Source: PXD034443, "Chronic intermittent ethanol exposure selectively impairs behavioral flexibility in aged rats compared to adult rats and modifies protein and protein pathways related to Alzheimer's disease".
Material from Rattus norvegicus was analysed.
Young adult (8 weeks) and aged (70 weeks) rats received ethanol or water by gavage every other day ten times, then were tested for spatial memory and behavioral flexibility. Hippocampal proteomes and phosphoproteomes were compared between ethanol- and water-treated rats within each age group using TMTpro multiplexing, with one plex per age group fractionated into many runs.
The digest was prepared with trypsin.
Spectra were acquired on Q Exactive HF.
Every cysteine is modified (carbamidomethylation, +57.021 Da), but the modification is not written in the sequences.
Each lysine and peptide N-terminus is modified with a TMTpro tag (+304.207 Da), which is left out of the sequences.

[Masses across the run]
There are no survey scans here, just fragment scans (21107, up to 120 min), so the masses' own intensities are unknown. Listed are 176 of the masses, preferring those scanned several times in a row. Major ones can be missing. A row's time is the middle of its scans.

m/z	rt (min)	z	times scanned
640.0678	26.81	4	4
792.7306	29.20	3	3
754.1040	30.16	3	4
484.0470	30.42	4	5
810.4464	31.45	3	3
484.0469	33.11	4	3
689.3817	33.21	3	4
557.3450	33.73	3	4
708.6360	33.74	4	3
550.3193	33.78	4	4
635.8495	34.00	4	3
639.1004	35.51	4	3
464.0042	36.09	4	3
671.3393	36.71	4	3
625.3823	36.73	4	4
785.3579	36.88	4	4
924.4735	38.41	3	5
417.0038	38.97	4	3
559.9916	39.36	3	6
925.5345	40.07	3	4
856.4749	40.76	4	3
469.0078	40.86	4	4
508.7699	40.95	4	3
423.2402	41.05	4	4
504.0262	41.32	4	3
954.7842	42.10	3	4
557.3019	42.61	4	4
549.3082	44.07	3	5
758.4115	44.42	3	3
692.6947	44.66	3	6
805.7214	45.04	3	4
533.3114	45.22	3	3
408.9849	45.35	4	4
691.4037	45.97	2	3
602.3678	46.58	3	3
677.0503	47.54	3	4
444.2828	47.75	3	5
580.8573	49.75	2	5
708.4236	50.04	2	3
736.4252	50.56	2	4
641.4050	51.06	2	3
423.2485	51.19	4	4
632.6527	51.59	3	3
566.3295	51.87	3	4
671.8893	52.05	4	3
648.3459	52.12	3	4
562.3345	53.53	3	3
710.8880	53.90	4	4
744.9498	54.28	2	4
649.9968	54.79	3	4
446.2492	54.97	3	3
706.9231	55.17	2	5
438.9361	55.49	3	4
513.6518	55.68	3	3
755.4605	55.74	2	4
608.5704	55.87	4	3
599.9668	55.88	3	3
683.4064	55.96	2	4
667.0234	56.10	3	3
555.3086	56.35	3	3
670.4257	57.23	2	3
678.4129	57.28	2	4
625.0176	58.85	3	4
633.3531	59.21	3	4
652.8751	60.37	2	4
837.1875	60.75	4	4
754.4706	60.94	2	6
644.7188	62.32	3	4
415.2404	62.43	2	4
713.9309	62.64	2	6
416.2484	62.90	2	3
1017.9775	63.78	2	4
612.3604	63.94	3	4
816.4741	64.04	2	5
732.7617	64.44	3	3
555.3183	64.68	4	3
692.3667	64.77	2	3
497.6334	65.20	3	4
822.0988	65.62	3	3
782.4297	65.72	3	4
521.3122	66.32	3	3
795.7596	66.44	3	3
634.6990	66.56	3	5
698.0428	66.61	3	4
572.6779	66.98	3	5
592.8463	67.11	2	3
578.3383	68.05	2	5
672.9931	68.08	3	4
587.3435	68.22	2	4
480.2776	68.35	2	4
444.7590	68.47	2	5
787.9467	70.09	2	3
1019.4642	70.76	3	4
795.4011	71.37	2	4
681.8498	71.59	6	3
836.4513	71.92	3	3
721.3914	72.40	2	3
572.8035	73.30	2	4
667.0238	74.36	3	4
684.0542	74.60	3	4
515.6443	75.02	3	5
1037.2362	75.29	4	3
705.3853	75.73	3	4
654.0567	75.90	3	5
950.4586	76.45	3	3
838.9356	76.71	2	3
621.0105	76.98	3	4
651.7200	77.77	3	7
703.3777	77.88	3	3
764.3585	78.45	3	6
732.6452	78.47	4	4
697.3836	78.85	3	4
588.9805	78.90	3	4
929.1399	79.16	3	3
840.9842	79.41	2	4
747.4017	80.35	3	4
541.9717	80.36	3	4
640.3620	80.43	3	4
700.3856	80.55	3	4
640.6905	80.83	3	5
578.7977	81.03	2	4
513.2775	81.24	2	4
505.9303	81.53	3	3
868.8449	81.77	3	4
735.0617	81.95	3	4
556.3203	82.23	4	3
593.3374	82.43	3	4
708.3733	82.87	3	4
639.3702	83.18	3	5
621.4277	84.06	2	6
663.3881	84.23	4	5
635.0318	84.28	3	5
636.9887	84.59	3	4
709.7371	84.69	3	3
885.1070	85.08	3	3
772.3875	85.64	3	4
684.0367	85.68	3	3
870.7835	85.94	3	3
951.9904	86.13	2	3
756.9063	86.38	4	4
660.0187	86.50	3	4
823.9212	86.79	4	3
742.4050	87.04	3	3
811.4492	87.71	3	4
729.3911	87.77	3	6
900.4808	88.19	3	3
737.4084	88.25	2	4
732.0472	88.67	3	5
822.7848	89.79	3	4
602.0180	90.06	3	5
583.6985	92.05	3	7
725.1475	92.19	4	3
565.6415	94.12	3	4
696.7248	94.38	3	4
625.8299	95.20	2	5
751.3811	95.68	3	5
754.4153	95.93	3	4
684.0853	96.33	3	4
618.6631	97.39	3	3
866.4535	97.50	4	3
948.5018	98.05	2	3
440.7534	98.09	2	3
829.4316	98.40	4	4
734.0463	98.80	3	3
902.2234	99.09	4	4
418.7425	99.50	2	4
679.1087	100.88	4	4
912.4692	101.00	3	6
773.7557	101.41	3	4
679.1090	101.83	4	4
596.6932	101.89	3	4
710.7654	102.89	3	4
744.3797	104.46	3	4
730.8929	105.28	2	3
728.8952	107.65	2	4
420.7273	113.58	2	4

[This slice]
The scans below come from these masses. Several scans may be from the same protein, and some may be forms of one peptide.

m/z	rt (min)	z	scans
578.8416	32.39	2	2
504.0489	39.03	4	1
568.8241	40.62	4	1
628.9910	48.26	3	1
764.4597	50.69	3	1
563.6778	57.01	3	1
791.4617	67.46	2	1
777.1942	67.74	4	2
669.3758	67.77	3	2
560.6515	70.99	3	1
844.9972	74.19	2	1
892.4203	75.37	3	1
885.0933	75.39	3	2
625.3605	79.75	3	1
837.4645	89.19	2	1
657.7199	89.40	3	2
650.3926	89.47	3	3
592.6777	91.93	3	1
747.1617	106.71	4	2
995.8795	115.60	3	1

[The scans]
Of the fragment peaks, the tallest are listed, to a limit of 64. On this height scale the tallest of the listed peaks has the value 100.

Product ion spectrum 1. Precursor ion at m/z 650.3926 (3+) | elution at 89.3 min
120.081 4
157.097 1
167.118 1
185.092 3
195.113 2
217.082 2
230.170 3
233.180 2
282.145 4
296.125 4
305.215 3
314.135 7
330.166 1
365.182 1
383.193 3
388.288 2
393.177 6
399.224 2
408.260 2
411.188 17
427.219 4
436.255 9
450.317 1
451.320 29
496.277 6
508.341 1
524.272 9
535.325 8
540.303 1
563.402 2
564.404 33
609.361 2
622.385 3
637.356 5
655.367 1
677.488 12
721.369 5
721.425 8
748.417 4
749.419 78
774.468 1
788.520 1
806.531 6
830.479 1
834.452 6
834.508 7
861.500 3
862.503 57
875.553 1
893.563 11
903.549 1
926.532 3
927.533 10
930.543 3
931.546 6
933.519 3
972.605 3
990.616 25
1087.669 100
Annotation: 451.32 = y1 | 564.40 = y2 | 677.49 = y3 | 806.53 = y4 | 893.56 = y5 | 990.62 = y6 | 1087.67 = y7 | 436.26 = b1 | 535.33 = b2 | 749.42 = b4 | 862.50 = b5 | 788.52 = y4-H2O | 875.55 = y5-H2O | 972.61 = y6-H2O | 408.26 = a1 | 721.43 = a4 | 834.51 = a5 | 157.10 = internal PS-CO | 167.12 = internal PP-CO | 185.09 = internal PS | 195.11 = internal PP | 217.08 = internal SE | 282.15 = internal PPS | 296.13 = internal PSE-H2O | 314.14 = internal PSE | 330.17 = internal SEI | 411.19 = internal PPSE | 427.22 = internal PSEI | 524.27 = internal PPSEI | 540.30 = internal PSEIL | 637.36 = internal PPSEIL | 305.22 = cleaved tag
Peptide matches:
* MVDVIPPSEILK, probability 99%

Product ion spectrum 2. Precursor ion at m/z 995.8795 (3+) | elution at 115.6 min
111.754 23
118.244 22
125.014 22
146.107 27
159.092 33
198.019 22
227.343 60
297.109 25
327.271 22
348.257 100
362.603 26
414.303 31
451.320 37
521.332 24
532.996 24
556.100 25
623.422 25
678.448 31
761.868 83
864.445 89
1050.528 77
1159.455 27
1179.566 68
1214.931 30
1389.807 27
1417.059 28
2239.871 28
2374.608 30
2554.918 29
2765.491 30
Annotation: 451.32 = y1 | 678.45 = y3 | 864.45 = b5 | 1050.53 = b6 | 1179.57 = b7 | 159.09 = W immonium
Peptide matches:
* EDIAMWEVNEAFSVVVLANIK, probability 90%

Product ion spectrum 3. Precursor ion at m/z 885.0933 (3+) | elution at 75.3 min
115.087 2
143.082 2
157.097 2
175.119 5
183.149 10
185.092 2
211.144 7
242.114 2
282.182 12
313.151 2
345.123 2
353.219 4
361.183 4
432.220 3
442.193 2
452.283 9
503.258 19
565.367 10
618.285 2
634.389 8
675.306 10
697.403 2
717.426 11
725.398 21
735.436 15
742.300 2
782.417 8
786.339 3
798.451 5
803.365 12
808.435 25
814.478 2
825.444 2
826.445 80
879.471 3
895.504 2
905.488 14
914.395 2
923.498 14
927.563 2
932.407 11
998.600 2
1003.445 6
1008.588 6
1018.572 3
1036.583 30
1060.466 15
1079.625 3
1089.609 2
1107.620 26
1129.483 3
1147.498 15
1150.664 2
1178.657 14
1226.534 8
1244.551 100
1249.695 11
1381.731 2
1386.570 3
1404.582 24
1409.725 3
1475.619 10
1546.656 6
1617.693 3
Annotation: 175.12 = y1 | 361.18 = y3 | 432.22 = y4 | 503.26 = y5 | 618.29 = y6 | 675.31 = y7 | 803.37 = y8 | 932.41 = y9 | 1003.45 = y10 | 1060.47 = y11 | 1147.50 = y12 | 1244.55 = y13 | 1404.58 = y14 | 1475.62 = y15 | 1546.66 = y16 | 1617.69 = y17 | 452.28 = b1 | 565.37 = b2 | 725.40 = b3 | 826.45 = b4 | 923.50 = b5 | 1036.58 = b6 | 1107.62 = b7 | 1178.66 = b8 | 1249.70 = b9 | 1409.73 = b10 | 786.34 = y8-NH3 | 914.40 = y9-H2O | 1129.48 = y12-H2O | 1226.53 = y13-H2O | 1386.57 = y14-H2O | 808.44 = b4-H2O | 905.49 = b5-H2O | 1018.57 = b6-H2O | 1089.61 = b7-H2O | 697.40 = a3 | 798.45 = a4 | 895.50 = a5 | 1008.59 = a6 | 1079.63 = a7 | 1150.66 = a8 | 1381.73 = a10 | 115.09 = internal AA-CO | 143.08 = internal AA | 157.10 = internal PS-CO | 183.15 = internal PL-CO | 185.09 = internal PS | 211.14 = internal PL | 242.11 = internal PSG | 282.18 = internal PLA | 313.15 = internal PSGA | 345.12 = internal CPS | 353.22 = internal PLAA | 442.19 = internal PSGAE
Peptide matches:
* FLCTPLAAACPSGAEQGDAAGER, probability 99%

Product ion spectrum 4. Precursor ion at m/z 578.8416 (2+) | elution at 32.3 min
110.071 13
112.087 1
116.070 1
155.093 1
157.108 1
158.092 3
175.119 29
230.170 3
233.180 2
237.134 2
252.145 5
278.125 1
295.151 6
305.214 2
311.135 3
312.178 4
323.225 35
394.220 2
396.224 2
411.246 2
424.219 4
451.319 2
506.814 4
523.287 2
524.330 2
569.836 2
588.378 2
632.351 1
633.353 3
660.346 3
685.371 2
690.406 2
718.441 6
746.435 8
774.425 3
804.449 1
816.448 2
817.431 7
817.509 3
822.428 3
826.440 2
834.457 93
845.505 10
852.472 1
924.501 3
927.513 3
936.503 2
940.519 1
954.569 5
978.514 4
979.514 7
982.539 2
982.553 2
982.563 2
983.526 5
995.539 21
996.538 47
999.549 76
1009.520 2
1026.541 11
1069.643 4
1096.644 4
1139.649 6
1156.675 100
Annotation: no ion series assigned
Peptide matches: not identified

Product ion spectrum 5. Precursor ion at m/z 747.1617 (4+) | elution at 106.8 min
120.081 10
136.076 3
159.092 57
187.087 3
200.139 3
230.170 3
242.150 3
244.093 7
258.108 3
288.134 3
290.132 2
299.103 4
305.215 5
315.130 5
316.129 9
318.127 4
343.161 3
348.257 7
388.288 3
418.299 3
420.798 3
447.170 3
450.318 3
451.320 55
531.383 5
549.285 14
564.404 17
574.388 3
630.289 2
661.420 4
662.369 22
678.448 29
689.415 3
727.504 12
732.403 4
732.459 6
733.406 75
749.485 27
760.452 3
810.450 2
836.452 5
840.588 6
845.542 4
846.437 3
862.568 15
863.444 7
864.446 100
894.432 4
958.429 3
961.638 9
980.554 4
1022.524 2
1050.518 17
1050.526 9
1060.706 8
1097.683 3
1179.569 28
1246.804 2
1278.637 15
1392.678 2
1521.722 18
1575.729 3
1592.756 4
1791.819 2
The same neutral mass as scan 2, at another charge, but 9 min earlier. Shared peaks include that scan's b5, b6, b7, y1 and y3.
Annotation: 451.32 = y1 | 564.40 = y2 | 678.45 = y3 | 749.49 = y4 | 862.57 = y5 | 961.64 = y6 | 1060.71 = y7 | 1246.80 = y9 | 549.29 = b2 | 662.37 = b3 | 733.41 = b4 | 864.45 = b5 | 1050.53 = b6 | 1179.57 = b7 | 1278.64 = b8 | 1392.68 = b9 | 1521.72 = b10 | 1592.76 = b11 | 661.42 = y3-NH3 | 732.46 = y4-NH3 | 845.54 = y5-NH3 | 846.44 = b5-H2O | 1575.73 = b11-NH3 | 836.45 = a5 | 1022.52 = a6 | 244.09 = internal NE | 288.13 = internal WE-CO | 290.13 = internal MW-CO | 315.13 = internal NEA | 316.13 = internal WE | 318.13 = internal MW | 343.16 = internal EVN | 447.17 = internal MWE | 120.08 = F immonium | 159.09 = W immonium | 305.22 = cleaved tag
Peptide matches:
* EDIAMWEVNEAFSVVVLANIK, probability 99%

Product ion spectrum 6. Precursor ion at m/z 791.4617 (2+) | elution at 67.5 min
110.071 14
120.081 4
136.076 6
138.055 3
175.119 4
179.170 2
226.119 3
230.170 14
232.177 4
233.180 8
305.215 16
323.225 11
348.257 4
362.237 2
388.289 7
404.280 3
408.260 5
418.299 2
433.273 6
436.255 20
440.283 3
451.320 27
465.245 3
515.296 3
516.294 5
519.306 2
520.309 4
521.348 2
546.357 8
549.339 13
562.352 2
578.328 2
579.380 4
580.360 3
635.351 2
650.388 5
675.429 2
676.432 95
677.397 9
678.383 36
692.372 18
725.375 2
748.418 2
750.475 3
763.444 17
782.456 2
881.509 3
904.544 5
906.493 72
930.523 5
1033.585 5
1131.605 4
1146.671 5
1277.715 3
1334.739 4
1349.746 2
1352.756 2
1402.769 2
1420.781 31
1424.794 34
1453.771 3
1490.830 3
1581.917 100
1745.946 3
Annotation: 451.32 = y1 | 579.38 = y2 | 676.43 = y3 | 904.54 = y5 | 1033.59 = y6 | 1146.67 = y7 | 436.26 = b1 | 549.34 = b2 | 678.38 = b3 | 906.49 = b5 | 1131.61 = b7 | 562.35 = y2-NH3 | 408.26 = a1 | 521.35 = a2 | 650.39 = a3 | 782.46 = p-H2O 2+ | 1581.92 = p | 226.12 = internal PQ | 305.22 = cleaved tag
Peptide matches:
* MLEIDPQK, probability 99%

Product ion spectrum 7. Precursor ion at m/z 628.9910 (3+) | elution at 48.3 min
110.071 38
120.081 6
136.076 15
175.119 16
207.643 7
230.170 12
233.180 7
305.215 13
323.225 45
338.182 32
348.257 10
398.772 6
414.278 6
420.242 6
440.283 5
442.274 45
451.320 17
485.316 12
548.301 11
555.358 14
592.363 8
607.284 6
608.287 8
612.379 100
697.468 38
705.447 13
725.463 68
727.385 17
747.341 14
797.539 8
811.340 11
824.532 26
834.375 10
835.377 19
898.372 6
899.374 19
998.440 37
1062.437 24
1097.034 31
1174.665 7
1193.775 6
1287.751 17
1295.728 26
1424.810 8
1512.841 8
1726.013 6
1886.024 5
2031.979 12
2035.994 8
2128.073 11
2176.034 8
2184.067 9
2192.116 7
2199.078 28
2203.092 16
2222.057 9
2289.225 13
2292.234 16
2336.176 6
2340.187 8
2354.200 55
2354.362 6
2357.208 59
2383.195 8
Annotation: 175.12 = y1 | 338.18 = y2 | 607.28 = y5 | 811.34 = y7 | 898.37 = y8 | 442.27 = b1 | 555.36 = b2 | 612.38 = b3 | 725.46 = b4 | 824.53 = b5 | 747.34 = y7-CH4SO | 834.38 = y8-CH4SO | 414.28 = a1 | 697.47 = a4 | 110.07 = H immonium | 136.08 = Y immonium | 305.22 = cleaved tag
Peptide matches:
* HIGLVYSGM(+15.99)GPDYR, probability 99%

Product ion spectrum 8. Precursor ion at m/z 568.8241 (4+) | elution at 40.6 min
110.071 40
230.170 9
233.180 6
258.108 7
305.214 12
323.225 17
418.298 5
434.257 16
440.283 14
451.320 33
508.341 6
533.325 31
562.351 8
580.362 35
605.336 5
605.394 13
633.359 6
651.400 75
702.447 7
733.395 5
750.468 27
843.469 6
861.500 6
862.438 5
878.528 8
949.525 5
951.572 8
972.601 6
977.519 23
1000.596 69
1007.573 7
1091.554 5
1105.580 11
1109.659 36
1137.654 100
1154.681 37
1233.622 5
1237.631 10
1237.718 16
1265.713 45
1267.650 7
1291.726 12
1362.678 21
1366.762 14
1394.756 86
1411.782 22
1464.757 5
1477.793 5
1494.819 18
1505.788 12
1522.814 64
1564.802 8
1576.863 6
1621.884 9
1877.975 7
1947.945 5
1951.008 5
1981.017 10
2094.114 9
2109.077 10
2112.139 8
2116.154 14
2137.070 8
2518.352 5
Annotation: no ion series assigned
Peptide matches: unassigned

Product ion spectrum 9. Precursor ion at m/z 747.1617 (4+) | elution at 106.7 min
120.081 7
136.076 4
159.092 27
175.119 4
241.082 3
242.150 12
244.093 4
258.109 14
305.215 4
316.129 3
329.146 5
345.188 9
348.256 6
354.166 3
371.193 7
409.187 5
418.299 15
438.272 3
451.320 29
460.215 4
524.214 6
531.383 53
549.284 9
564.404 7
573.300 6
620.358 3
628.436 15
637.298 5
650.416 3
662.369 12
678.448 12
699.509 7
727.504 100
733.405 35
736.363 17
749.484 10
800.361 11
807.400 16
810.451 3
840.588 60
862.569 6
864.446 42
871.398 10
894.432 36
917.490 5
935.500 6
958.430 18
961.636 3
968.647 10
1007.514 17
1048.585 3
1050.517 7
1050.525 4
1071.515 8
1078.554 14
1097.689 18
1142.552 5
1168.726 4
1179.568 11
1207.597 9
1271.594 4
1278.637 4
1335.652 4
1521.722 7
The same precursor as scan 5 and at about the same time. Shared peaks include scan 5's b8, b10, y1, y2, y3, y4, y5 and y6.
Annotation: 451.32 = y1 | 564.40 = y2 | 678.45 = y3 | 749.48 = y4 | 862.57 = y5 | 961.64 = y6 | 549.28 = b2 | 662.37 = b3 | 733.41 = b4 | 864.45 = b5 | 1050.53 = b6 | 1179.57 = b7 | 1278.64 = b8 | 1521.72 = b10 | 120.08 = F immonium | 159.09 = W immonium | 305.22 = cleaved tag
Peptide matches:
* EDIAMWEVNEAFSVVVLANIK, probability 99%

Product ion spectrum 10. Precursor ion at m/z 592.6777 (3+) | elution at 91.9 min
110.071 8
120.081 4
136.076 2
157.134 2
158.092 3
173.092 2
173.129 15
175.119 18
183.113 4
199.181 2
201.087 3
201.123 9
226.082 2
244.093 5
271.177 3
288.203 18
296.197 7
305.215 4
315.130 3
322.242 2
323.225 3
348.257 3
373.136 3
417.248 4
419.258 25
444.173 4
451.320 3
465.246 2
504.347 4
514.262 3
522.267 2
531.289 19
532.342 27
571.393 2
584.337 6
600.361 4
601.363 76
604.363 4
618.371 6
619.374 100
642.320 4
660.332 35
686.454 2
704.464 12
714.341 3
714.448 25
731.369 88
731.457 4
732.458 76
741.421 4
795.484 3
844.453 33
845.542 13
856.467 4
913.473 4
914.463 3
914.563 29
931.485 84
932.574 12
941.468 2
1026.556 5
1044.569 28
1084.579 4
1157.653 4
Annotation: 175.12 = y1 | 288.20 = y2 | 417.25 = y3 | 531.29 = y4 | 660.33 = y5 | 731.37 = y6 | 844.45 = y7 | 931.49 = y8 | 1044.57 = y9 | 1157.65 = y10 | 419.26 = b1 | 532.34 = b2 | 619.37 = b3 | 732.46 = b4 | 845.54 = b5 | 932.57 = b6 | 158.09 = y1-NH3 | 271.18 = y2-NH3 | 514.26 = y4-NH3 | 642.32 = y5-H2O | 714.34 = y6-NH3 | 913.47 = y8-H2O | 914.46 = y8-NH3 | 1026.56 = y9-H2O | 601.36 = b3-H2O | 714.45 = b4-H2O | 914.56 = b6-H2O | 504.35 = a2 | 704.46 = a4 | 173.09 = internal AE-CO | 173.13 = internal LS-CO | 183.11 = internal LS-H2O | 201.09 = internal AE | 201.12 = internal LS | 226.08 = internal EN-H2O | 244.09 = internal EN | 315.13 = internal AEN | 373.14 = internal ENE | 444.17 = internal AENE | 305.22 = cleaved tag
Peptide matches:
* NLSILSLAENEIR, probability 99%

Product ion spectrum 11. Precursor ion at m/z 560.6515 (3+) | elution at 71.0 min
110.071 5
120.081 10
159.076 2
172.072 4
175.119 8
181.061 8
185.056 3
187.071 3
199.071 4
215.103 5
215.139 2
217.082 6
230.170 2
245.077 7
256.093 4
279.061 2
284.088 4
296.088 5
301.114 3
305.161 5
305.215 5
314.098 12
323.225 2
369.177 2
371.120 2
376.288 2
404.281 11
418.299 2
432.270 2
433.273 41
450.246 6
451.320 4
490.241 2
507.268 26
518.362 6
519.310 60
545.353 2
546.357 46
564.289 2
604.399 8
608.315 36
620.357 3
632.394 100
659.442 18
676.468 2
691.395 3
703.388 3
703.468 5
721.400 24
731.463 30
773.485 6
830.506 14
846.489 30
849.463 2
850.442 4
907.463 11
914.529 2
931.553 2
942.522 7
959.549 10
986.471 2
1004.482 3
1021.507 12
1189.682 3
Annotation: 175.12 = y1 | 450.25 = y4 | 507.27 = y5 | 608.32 = y6 | 721.40 = y7 | 850.44 = y8 | 907.46 = y9 | 1021.51 = y10 | 433.27 = b1 | 546.36 = b2 | 659.44 = b3 | 773.49 = b4 | 830.51 = b5 | 959.55 = b6 | 305.16 = y2-NH3 | 490.24 = y5-NH3 | 703.39 = y7-H2O | 1004.48 = y10-NH3 | 942.52 = b6-NH3 | 518.36 = a2 | 931.55 = a6 | 159.08 = internal TG | 172.07 = internal NG | 187.07 = internal GE | 215.14 = internal LT | 301.11 = internal NGE | 120.08 = F immonium | 305.22 = cleaved tag
Peptide matches:
* QILNGELTGGAFR, probability 99%

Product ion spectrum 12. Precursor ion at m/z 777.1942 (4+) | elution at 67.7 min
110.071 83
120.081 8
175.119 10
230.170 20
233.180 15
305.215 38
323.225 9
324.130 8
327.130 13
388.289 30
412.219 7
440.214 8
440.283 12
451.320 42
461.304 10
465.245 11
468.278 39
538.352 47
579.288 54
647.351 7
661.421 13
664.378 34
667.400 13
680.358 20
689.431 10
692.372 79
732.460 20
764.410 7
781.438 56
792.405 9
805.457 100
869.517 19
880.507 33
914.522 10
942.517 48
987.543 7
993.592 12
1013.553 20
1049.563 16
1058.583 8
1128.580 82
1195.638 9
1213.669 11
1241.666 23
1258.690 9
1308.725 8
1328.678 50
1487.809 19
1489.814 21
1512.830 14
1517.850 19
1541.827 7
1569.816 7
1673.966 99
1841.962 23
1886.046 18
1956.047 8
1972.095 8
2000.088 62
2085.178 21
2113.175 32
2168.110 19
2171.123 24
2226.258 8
Annotation: 451.32 = y1 | 538.35 = y2 | 667.40 = y3 | 781.44 = y4 | 880.51 = y5 | 993.59 = y6 | 465.25 = b1 | 579.29 = b2 | 692.37 = b3 | 805.46 = b4 | 942.52 = b5 | 1013.55 = b6 | 1128.58 = b7 | 1241.67 = b8 | 1673.97 = b9 | 1886.05 = b11 | 2000.09 = b12 | 2113.18 = b13 | 2226.26 = b14 | 764.41 = y4-NH3 | 664.38 = a3 | 914.52 = a5 | 1213.67 = a8 | 1972.10 = a12 | 2085.18 = a13 | 324.13 = internal HAD | 327.13 = internal PDN | 440.21 = internal PDNI | 661.42 = internal DIK | 732.46 = internal ADIK | 110.07 = H immonium | 305.22 = cleaved tag
Peptide matches:
* CNILHADIKPDNILVNESK, probability 99%

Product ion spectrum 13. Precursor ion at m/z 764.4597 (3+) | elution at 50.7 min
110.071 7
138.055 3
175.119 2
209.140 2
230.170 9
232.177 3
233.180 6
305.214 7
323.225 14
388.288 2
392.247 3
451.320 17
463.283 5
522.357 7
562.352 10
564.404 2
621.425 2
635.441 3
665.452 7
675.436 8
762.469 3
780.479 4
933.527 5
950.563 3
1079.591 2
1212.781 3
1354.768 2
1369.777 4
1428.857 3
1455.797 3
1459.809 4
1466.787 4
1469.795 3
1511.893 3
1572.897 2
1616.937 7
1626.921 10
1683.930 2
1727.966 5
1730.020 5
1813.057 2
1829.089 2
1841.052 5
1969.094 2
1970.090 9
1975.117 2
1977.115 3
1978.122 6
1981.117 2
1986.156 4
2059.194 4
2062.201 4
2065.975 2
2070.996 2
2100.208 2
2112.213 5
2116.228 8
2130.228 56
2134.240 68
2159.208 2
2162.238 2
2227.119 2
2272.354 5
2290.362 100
Annotation: 451.32 = y1 | 564.40 = y2 | 665.45 = y3 | 780.48 = y4 | 1212.78 = y5 | 1428.86 = y7 | 1616.94 = y9 | 1730.02 = y10 | 1829.09 = y11 | 392.25 = b1 | 463.28 = b2 | 562.35 = b3 | 675.44 = b4 | 762.47 = b5 | 1079.59 = b8 | 1511.89 = b9 | 1626.92 = b10 | 1727.97 = b11 | 1841.05 = b12 | 1813.06 = a12 | 305.21 = cleaved tag
Peptide matches:
* SAVISTSEKDTIK, probability 99%

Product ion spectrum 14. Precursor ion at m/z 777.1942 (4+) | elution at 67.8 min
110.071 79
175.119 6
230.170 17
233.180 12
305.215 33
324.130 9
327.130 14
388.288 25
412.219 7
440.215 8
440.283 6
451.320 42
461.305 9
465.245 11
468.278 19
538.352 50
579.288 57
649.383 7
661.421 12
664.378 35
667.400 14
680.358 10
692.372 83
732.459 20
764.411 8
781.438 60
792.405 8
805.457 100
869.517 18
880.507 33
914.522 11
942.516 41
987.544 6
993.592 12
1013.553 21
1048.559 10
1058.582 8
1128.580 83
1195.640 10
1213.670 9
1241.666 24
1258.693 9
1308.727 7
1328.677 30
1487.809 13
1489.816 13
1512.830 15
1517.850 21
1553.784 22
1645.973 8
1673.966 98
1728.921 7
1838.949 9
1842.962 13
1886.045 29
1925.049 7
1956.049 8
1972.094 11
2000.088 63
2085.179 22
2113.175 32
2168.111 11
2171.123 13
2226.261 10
Same precursor as scan 12 and at about the same time. Shared peaks include that scan's b13, b14, y1, y2, y3, y4, y5 and y6.
Annotation: 451.32 = y1 | 538.35 = y2 | 667.40 = y3 | 781.44 = y4 | 880.51 = y5 | 993.59 = y6 | 465.25 = b1 | 579.29 = b2 | 692.37 = b3 | 805.46 = b4 | 942.52 = b5 | 1013.55 = b6 | 1128.58 = b7 | 1241.67 = b8 | 1673.97 = b9 | 1886.05 = b11 | 2000.09 = b12 | 2113.18 = b13 | 2226.26 = b14 | 649.38 = y3-H2O | 764.41 = y4-NH3 | 664.38 = a3 | 914.52 = a5 | 1213.67 = a8 | 1645.97 = a9 | 1972.09 = a12 | 2085.18 = a13 | 324.13 = internal HAD | 327.13 = internal PDN | 440.22 = internal PDNI | 661.42 = internal DIK | 732.46 = internal ADIK | 110.07 = H immonium | 305.22 = cleaved tag
Peptide matches:
* CNILHADIKPDNILVNESK, probability 99%

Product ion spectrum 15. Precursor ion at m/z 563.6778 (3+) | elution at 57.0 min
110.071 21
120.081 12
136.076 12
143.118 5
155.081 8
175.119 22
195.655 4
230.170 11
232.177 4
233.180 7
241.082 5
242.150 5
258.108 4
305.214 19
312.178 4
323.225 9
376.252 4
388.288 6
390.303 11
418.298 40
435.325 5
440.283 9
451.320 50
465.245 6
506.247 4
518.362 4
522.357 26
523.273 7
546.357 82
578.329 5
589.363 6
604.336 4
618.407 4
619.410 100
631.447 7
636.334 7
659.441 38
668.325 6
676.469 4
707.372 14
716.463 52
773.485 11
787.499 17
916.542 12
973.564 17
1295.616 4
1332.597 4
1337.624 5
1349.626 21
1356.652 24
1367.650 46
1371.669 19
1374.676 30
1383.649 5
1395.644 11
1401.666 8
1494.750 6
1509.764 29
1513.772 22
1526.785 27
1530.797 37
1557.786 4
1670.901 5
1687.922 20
Annotation: 451.32 = y1 | 522.36 = y2 | 619.41 = y3 | 716.46 = y4 | 773.49 = y5 | 418.30 = b1 | 546.36 = b2 | 659.44 = b3 | 787.50 = b4 | 916.54 = b5 | 973.56 = b6 | 390.30 = a1 | 518.36 = a2 | 631.45 = a3 | 155.08 = internal GP | 242.15 = internal QL | 258.11 = internal QE | 305.21 = cleaved tag
Peptide matches:
* IQLQEGPPAK, probability 99%

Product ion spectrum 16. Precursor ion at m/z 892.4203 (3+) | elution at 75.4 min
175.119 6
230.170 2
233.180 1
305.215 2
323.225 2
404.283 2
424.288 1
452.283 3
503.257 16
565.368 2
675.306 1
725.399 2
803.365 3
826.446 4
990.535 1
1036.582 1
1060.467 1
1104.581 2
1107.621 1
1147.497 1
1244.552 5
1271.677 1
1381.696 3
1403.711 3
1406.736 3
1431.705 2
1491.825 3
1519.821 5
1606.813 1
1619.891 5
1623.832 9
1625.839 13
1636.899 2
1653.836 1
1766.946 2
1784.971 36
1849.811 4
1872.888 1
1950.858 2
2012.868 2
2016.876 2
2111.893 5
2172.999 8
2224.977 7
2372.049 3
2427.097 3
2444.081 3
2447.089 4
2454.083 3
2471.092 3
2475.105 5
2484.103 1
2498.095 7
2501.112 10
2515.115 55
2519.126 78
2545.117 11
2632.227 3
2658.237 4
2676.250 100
Annotation: no ion series assigned
Peptide matches: unknown

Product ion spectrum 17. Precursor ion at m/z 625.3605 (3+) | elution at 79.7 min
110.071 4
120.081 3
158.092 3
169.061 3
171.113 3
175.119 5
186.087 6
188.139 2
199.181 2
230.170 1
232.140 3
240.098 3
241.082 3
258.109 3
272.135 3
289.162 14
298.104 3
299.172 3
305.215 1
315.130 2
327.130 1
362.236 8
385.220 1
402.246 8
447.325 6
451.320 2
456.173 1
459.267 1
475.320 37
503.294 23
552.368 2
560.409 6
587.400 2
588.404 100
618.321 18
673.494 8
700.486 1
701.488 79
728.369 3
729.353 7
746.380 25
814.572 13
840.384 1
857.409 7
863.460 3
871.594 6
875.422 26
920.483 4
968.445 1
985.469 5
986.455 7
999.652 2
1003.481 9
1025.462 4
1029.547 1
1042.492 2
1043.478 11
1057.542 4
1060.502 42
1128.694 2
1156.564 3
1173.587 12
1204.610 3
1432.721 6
Annotation: 175.12 = y1 | 232.14 = y2 | 289.16 = y3 | 402.25 = y4 | 503.29 = y5 | 618.32 = y6 | 746.38 = y7 | 875.42 = y8 | 1003.48 = y9 | 1060.50 = y10 | 1173.59 = y11 | 362.24 = b1 | 475.32 = b2 | 588.40 = b3 | 701.49 = b4 | 814.57 = b5 | 871.59 = b6 | 999.65 = b7 | 1128.69 = b8 | 158.09 = y1-NH3 | 272.14 = y3-NH3 | 385.22 = y4-NH3 | 728.37 = y7-H2O | 729.35 = y7-NH3 | 857.41 = y8-H2O | 985.47 = y9-H2O | 986.46 = y9-NH3 | 1042.49 = y10-H2O | 1043.48 = y10-NH3 | 1156.56 = y11-NH3 | 447.33 = a2 | 560.41 = a3 | 673.49 = a4 | 171.11 = internal LG | 186.09 = internal GQ | 240.10 = internal QE-H2O | 258.11 = internal QE | 299.17 = internal LGQ | 315.13 = internal GQE | 305.22 = cleaved tag
Peptide matches:
* GILILGQEQDTLGGR, probability 99%

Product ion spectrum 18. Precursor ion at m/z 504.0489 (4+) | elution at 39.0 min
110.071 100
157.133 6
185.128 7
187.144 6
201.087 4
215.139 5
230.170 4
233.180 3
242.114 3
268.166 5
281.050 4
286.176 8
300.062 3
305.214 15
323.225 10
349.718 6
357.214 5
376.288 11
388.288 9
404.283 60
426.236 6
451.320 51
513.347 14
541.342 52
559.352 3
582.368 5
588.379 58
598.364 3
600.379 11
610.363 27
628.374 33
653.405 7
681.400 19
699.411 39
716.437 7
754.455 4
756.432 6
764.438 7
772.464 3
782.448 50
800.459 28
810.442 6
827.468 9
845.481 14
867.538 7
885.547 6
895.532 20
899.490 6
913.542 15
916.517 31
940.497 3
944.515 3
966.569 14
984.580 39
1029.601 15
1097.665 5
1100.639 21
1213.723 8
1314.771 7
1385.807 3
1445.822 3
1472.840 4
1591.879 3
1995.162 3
Annotation: 451.32 = y1 | 588.38 = y2 | 716.44 = y3 | 845.48 = y4 | 916.52 = y5 | 1029.60 = y6 | 1100.64 = y7 | 1213.72 = y8 | 1314.77 = y9 | 1385.81 = y10 | 1472.84 = y11 | 404.28 = b1 | 541.34 = b2 | 628.37 = b3 | 699.41 = b4 | 800.46 = b5 | 913.54 = b6 | 984.58 = b7 | 1097.67 = b8 | 286.18 = y2-NH3 2+ | 827.47 = y4-H2O | 899.49 = y5-NH3 | 598.36 = y8-H2O 2+ | 1591.88 = y12-H2O | 610.36 = b3-H2O | 681.40 = b4-H2O | 782.45 = b5-H2O | 895.53 = b6-H2O | 966.57 = b7-H2O | 376.29 = a1 | 513.35 = a2 | 600.38 = a3 | 772.46 = a5 | 885.55 = a6 | 157.13 = internal LA-CO | 185.13 = internal LA | 187.14 = internal TL-CO | 201.09 = internal AE | 215.14 = internal TL | 357.21 = internal ATLA | 110.07 = H immonium | 305.21 = cleaved tag
Peptide matches:
* VHSATLAIAEQHK, probability 99%

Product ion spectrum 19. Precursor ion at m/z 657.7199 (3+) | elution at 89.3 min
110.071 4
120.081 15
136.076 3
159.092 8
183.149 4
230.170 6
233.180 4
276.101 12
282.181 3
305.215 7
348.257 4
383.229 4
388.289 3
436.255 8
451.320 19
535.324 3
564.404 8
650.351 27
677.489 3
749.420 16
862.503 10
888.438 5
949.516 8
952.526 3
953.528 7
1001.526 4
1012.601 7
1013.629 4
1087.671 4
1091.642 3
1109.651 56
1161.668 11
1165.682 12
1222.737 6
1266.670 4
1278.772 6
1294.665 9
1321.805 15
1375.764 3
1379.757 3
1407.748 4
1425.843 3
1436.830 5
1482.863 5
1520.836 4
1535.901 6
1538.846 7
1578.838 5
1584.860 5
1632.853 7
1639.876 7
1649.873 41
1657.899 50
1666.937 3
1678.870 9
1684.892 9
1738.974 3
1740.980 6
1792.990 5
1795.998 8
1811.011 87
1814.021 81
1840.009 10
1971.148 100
Compared with scan 1, this peptide measures about 21.98 Da heavier. The peaks in common include scan 1's b1, b2, b4, b5, y1, y2 and y3. Moved by the same mass: scan 1's y6 to 1012.60, y7 to 1109.65.
Annotation: 451.32 = y1 | 564.40 = y2 | 677.49 = y3 | 1012.60 = y6 | 1109.65 = y7 | 1222.74 = y8 | 1321.81 = y9 | 1436.83 = y10 | 1535.90 = y11 | 436.26 = b1 | 535.32 = b2 | 650.35 = b3 | 749.42 = b4 | 862.50 = b5 | 1294.67 = b9 | 1407.75 = b10 | 1520.84 = b11 | 1091.64 = y7-H2O | 1266.67 = a9 | 1379.76 = a10 | 1971.15 = p | 305.22 = cleaved tag
Peptide matches:
* MVDVIPPSEILK with a sodium ion in place of a proton (+21.982 Da); the site is not settled, probability 90%

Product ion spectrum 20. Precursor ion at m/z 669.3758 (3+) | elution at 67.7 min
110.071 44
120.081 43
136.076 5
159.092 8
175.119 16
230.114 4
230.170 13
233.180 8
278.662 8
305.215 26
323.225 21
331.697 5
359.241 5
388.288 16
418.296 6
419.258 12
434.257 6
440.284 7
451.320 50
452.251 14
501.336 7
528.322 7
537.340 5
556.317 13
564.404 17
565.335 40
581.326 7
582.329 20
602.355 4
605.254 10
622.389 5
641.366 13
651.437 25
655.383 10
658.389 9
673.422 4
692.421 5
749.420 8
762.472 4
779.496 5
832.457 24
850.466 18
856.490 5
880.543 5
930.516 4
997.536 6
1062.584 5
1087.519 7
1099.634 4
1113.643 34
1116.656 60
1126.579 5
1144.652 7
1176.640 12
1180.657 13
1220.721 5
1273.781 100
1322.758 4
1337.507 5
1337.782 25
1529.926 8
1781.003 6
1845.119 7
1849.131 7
Annotation: 451.32 = y1 | 564.40 = y2 | 651.44 = y3 | 779.50 = y4 | 880.54 = y5 | 452.25 = b1 | 565.34 = b2 | 749.42 = b4 | 850.47 = b5 | 997.54 = b6 | 1126.58 = b7 | 762.47 = y4-NH3 | 501.34 = b2-CH4SO | 832.46 = b5-H2O | 1062.58 = b7-CH4SO | 537.34 = a2 | 120.08 = F immonium | 305.22 = cleaved tag
Peptide matches:
* M(+15.99)LPSTFETQSIK, probability 99%

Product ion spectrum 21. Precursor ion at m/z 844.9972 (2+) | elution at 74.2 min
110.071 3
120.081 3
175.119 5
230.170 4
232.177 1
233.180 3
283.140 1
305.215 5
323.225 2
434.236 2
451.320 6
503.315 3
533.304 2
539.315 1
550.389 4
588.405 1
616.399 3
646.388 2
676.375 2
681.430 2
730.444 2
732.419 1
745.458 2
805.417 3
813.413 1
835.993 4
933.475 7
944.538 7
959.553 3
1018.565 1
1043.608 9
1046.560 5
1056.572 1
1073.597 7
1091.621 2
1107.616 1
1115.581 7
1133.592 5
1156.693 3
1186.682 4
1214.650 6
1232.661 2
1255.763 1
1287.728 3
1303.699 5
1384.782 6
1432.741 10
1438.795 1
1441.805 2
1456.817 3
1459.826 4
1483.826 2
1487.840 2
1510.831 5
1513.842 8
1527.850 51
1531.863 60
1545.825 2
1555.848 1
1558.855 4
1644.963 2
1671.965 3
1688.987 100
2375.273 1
Annotation: 175.12 = y1 | 434.24 = y4 | 533.30 = y5 | 646.39 = y6 | 745.46 = y7 | 959.55 = y9 | 1073.60 = y10 | 1186.68 = y11 | 1287.73 = y12 | 503.32 = b2 | 616.40 = b3 | 730.44 = b4 | 944.54 = b6 | 1043.61 = b7 | 1156.69 = b8 | 1255.76 = b9 | 1056.57 = y10-NH3 | 588.41 = a3 | 835.99 = p-H2O 2+ | 1688.99 = p | 305.22 = cleaved tag
Peptide matches:
* PTLNDVVIVSATR, probability 99%

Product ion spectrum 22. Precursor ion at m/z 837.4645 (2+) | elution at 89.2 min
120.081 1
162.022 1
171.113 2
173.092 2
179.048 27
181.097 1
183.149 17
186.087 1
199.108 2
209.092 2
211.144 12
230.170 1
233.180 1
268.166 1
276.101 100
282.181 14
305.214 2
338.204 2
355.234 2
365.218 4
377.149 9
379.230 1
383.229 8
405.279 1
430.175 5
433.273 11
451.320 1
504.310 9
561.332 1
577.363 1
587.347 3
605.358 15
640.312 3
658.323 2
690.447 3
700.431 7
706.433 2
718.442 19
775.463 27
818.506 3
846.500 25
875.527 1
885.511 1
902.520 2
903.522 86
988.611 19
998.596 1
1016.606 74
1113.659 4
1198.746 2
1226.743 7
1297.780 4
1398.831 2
Annotation: 179.05 = y1 | 276.10 = y2 | 377.15 = y3 | 658.32 = y6 | 433.27 = b1 | 504.31 = b2 | 605.36 = b3 | 718.44 = b4 | 775.46 = b5 | 846.50 = b6 | 903.52 = b7 | 1016.61 = b8 | 1113.66 = b9 | 1226.74 = b10 | 1297.78 = b11 | 1398.83 = b12 | 430.18 = y4-H2O | 640.31 = y6-H2O | 587.35 = b3-H2O | 700.43 = b4-H2O | 885.51 = b7-H2O | 998.60 = b8-H2O | 405.28 = a1 | 577.36 = a3 | 690.45 = a4 | 818.51 = a6 | 875.53 = a7 | 988.61 = a8 | 1198.75 = a10 | 171.11 = internal LG | 173.09 = internal AT | 181.10 = internal TP-H2O | 183.15 = internal LP-CO | 186.09 = internal GAG | 199.11 = internal TP | 211.14 = internal LP | 268.17 = internal GLP | 282.18 = internal PIA | 383.23 = internal PIAT | 305.21 = cleaved tag
Peptide matches:
* QATLGAGLPIATPC, probability 99%

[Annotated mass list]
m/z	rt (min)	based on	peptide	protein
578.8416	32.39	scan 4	not assigned	-
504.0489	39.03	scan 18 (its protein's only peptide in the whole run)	VHSATLAIAEQHK	Dok4 (rests on one peptide)
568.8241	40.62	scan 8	not assigned	-
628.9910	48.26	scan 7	HIGLVYSGM(+15.99)GPDYR	Psma2
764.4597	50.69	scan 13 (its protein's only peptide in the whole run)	SAVISTSEKDTIK	Inpp1 (rests on one peptide)
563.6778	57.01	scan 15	IQLQEGPPAK	Osbpl6
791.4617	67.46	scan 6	MLEIDPQK	Acat1
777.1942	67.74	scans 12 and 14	CNILHADIKPDNILVNESK	Prp4k
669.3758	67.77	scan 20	M(+15.99)LPSTFETQSIK	Letm1
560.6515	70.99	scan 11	QILNGELTGGAFR	Osbpl6
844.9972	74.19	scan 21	PTLNDVVIVSATR	Acat1
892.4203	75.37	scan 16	not assigned	-
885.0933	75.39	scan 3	FLCTPLAAACPSGAEQGDAAGER	Nptxr
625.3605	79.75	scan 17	GILILGQEQDTLGGR	Nptxr
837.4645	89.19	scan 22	QATLGAGLPIATPC	Acat1
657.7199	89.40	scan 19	MVDVIPPSEILK plus a sodium ion in place of a proton (+21.982 Da), site not determined	Letm1
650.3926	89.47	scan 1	MVDVIPPSEILK	Letm1
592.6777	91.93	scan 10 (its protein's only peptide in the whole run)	NLSILSLAENEIR	Cep97 (rests on one peptide)
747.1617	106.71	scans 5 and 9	EDIAMWEVNEAFSVVVLANIK	Acat1
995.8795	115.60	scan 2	EDIAMWEVNEAFSVVVLANIK	Acat1

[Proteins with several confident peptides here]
- Scans 1, 19 and 20: 2 peptides of Mitochondrial proton/calcium exchanger protein (Letm1, Q5XIN6). These scans cover residues 234-245 and 514-525 of its 739 residues.
- Scans 2, 5, 6, 9, 21 and 22: 4 peptides of Acetyl-CoA acetyltransferase, mitochondrial (Acat1, P17764). These scans cover residues 34-46, 103-116 and 342-370 of its 424 residues.
- Scans 3 and 17: 2 peptides of Neuronal pentraxin receptor (Nptxr, O35764). These scans cover residues 93-115 and 412-426 of its 494 residues.
- Scans 11 and 15: 2 peptides of Oxysterol-binding protein (Osbpl6, D4A0F3). These scans cover residues 326-335 and 573-585 of its 967 residues.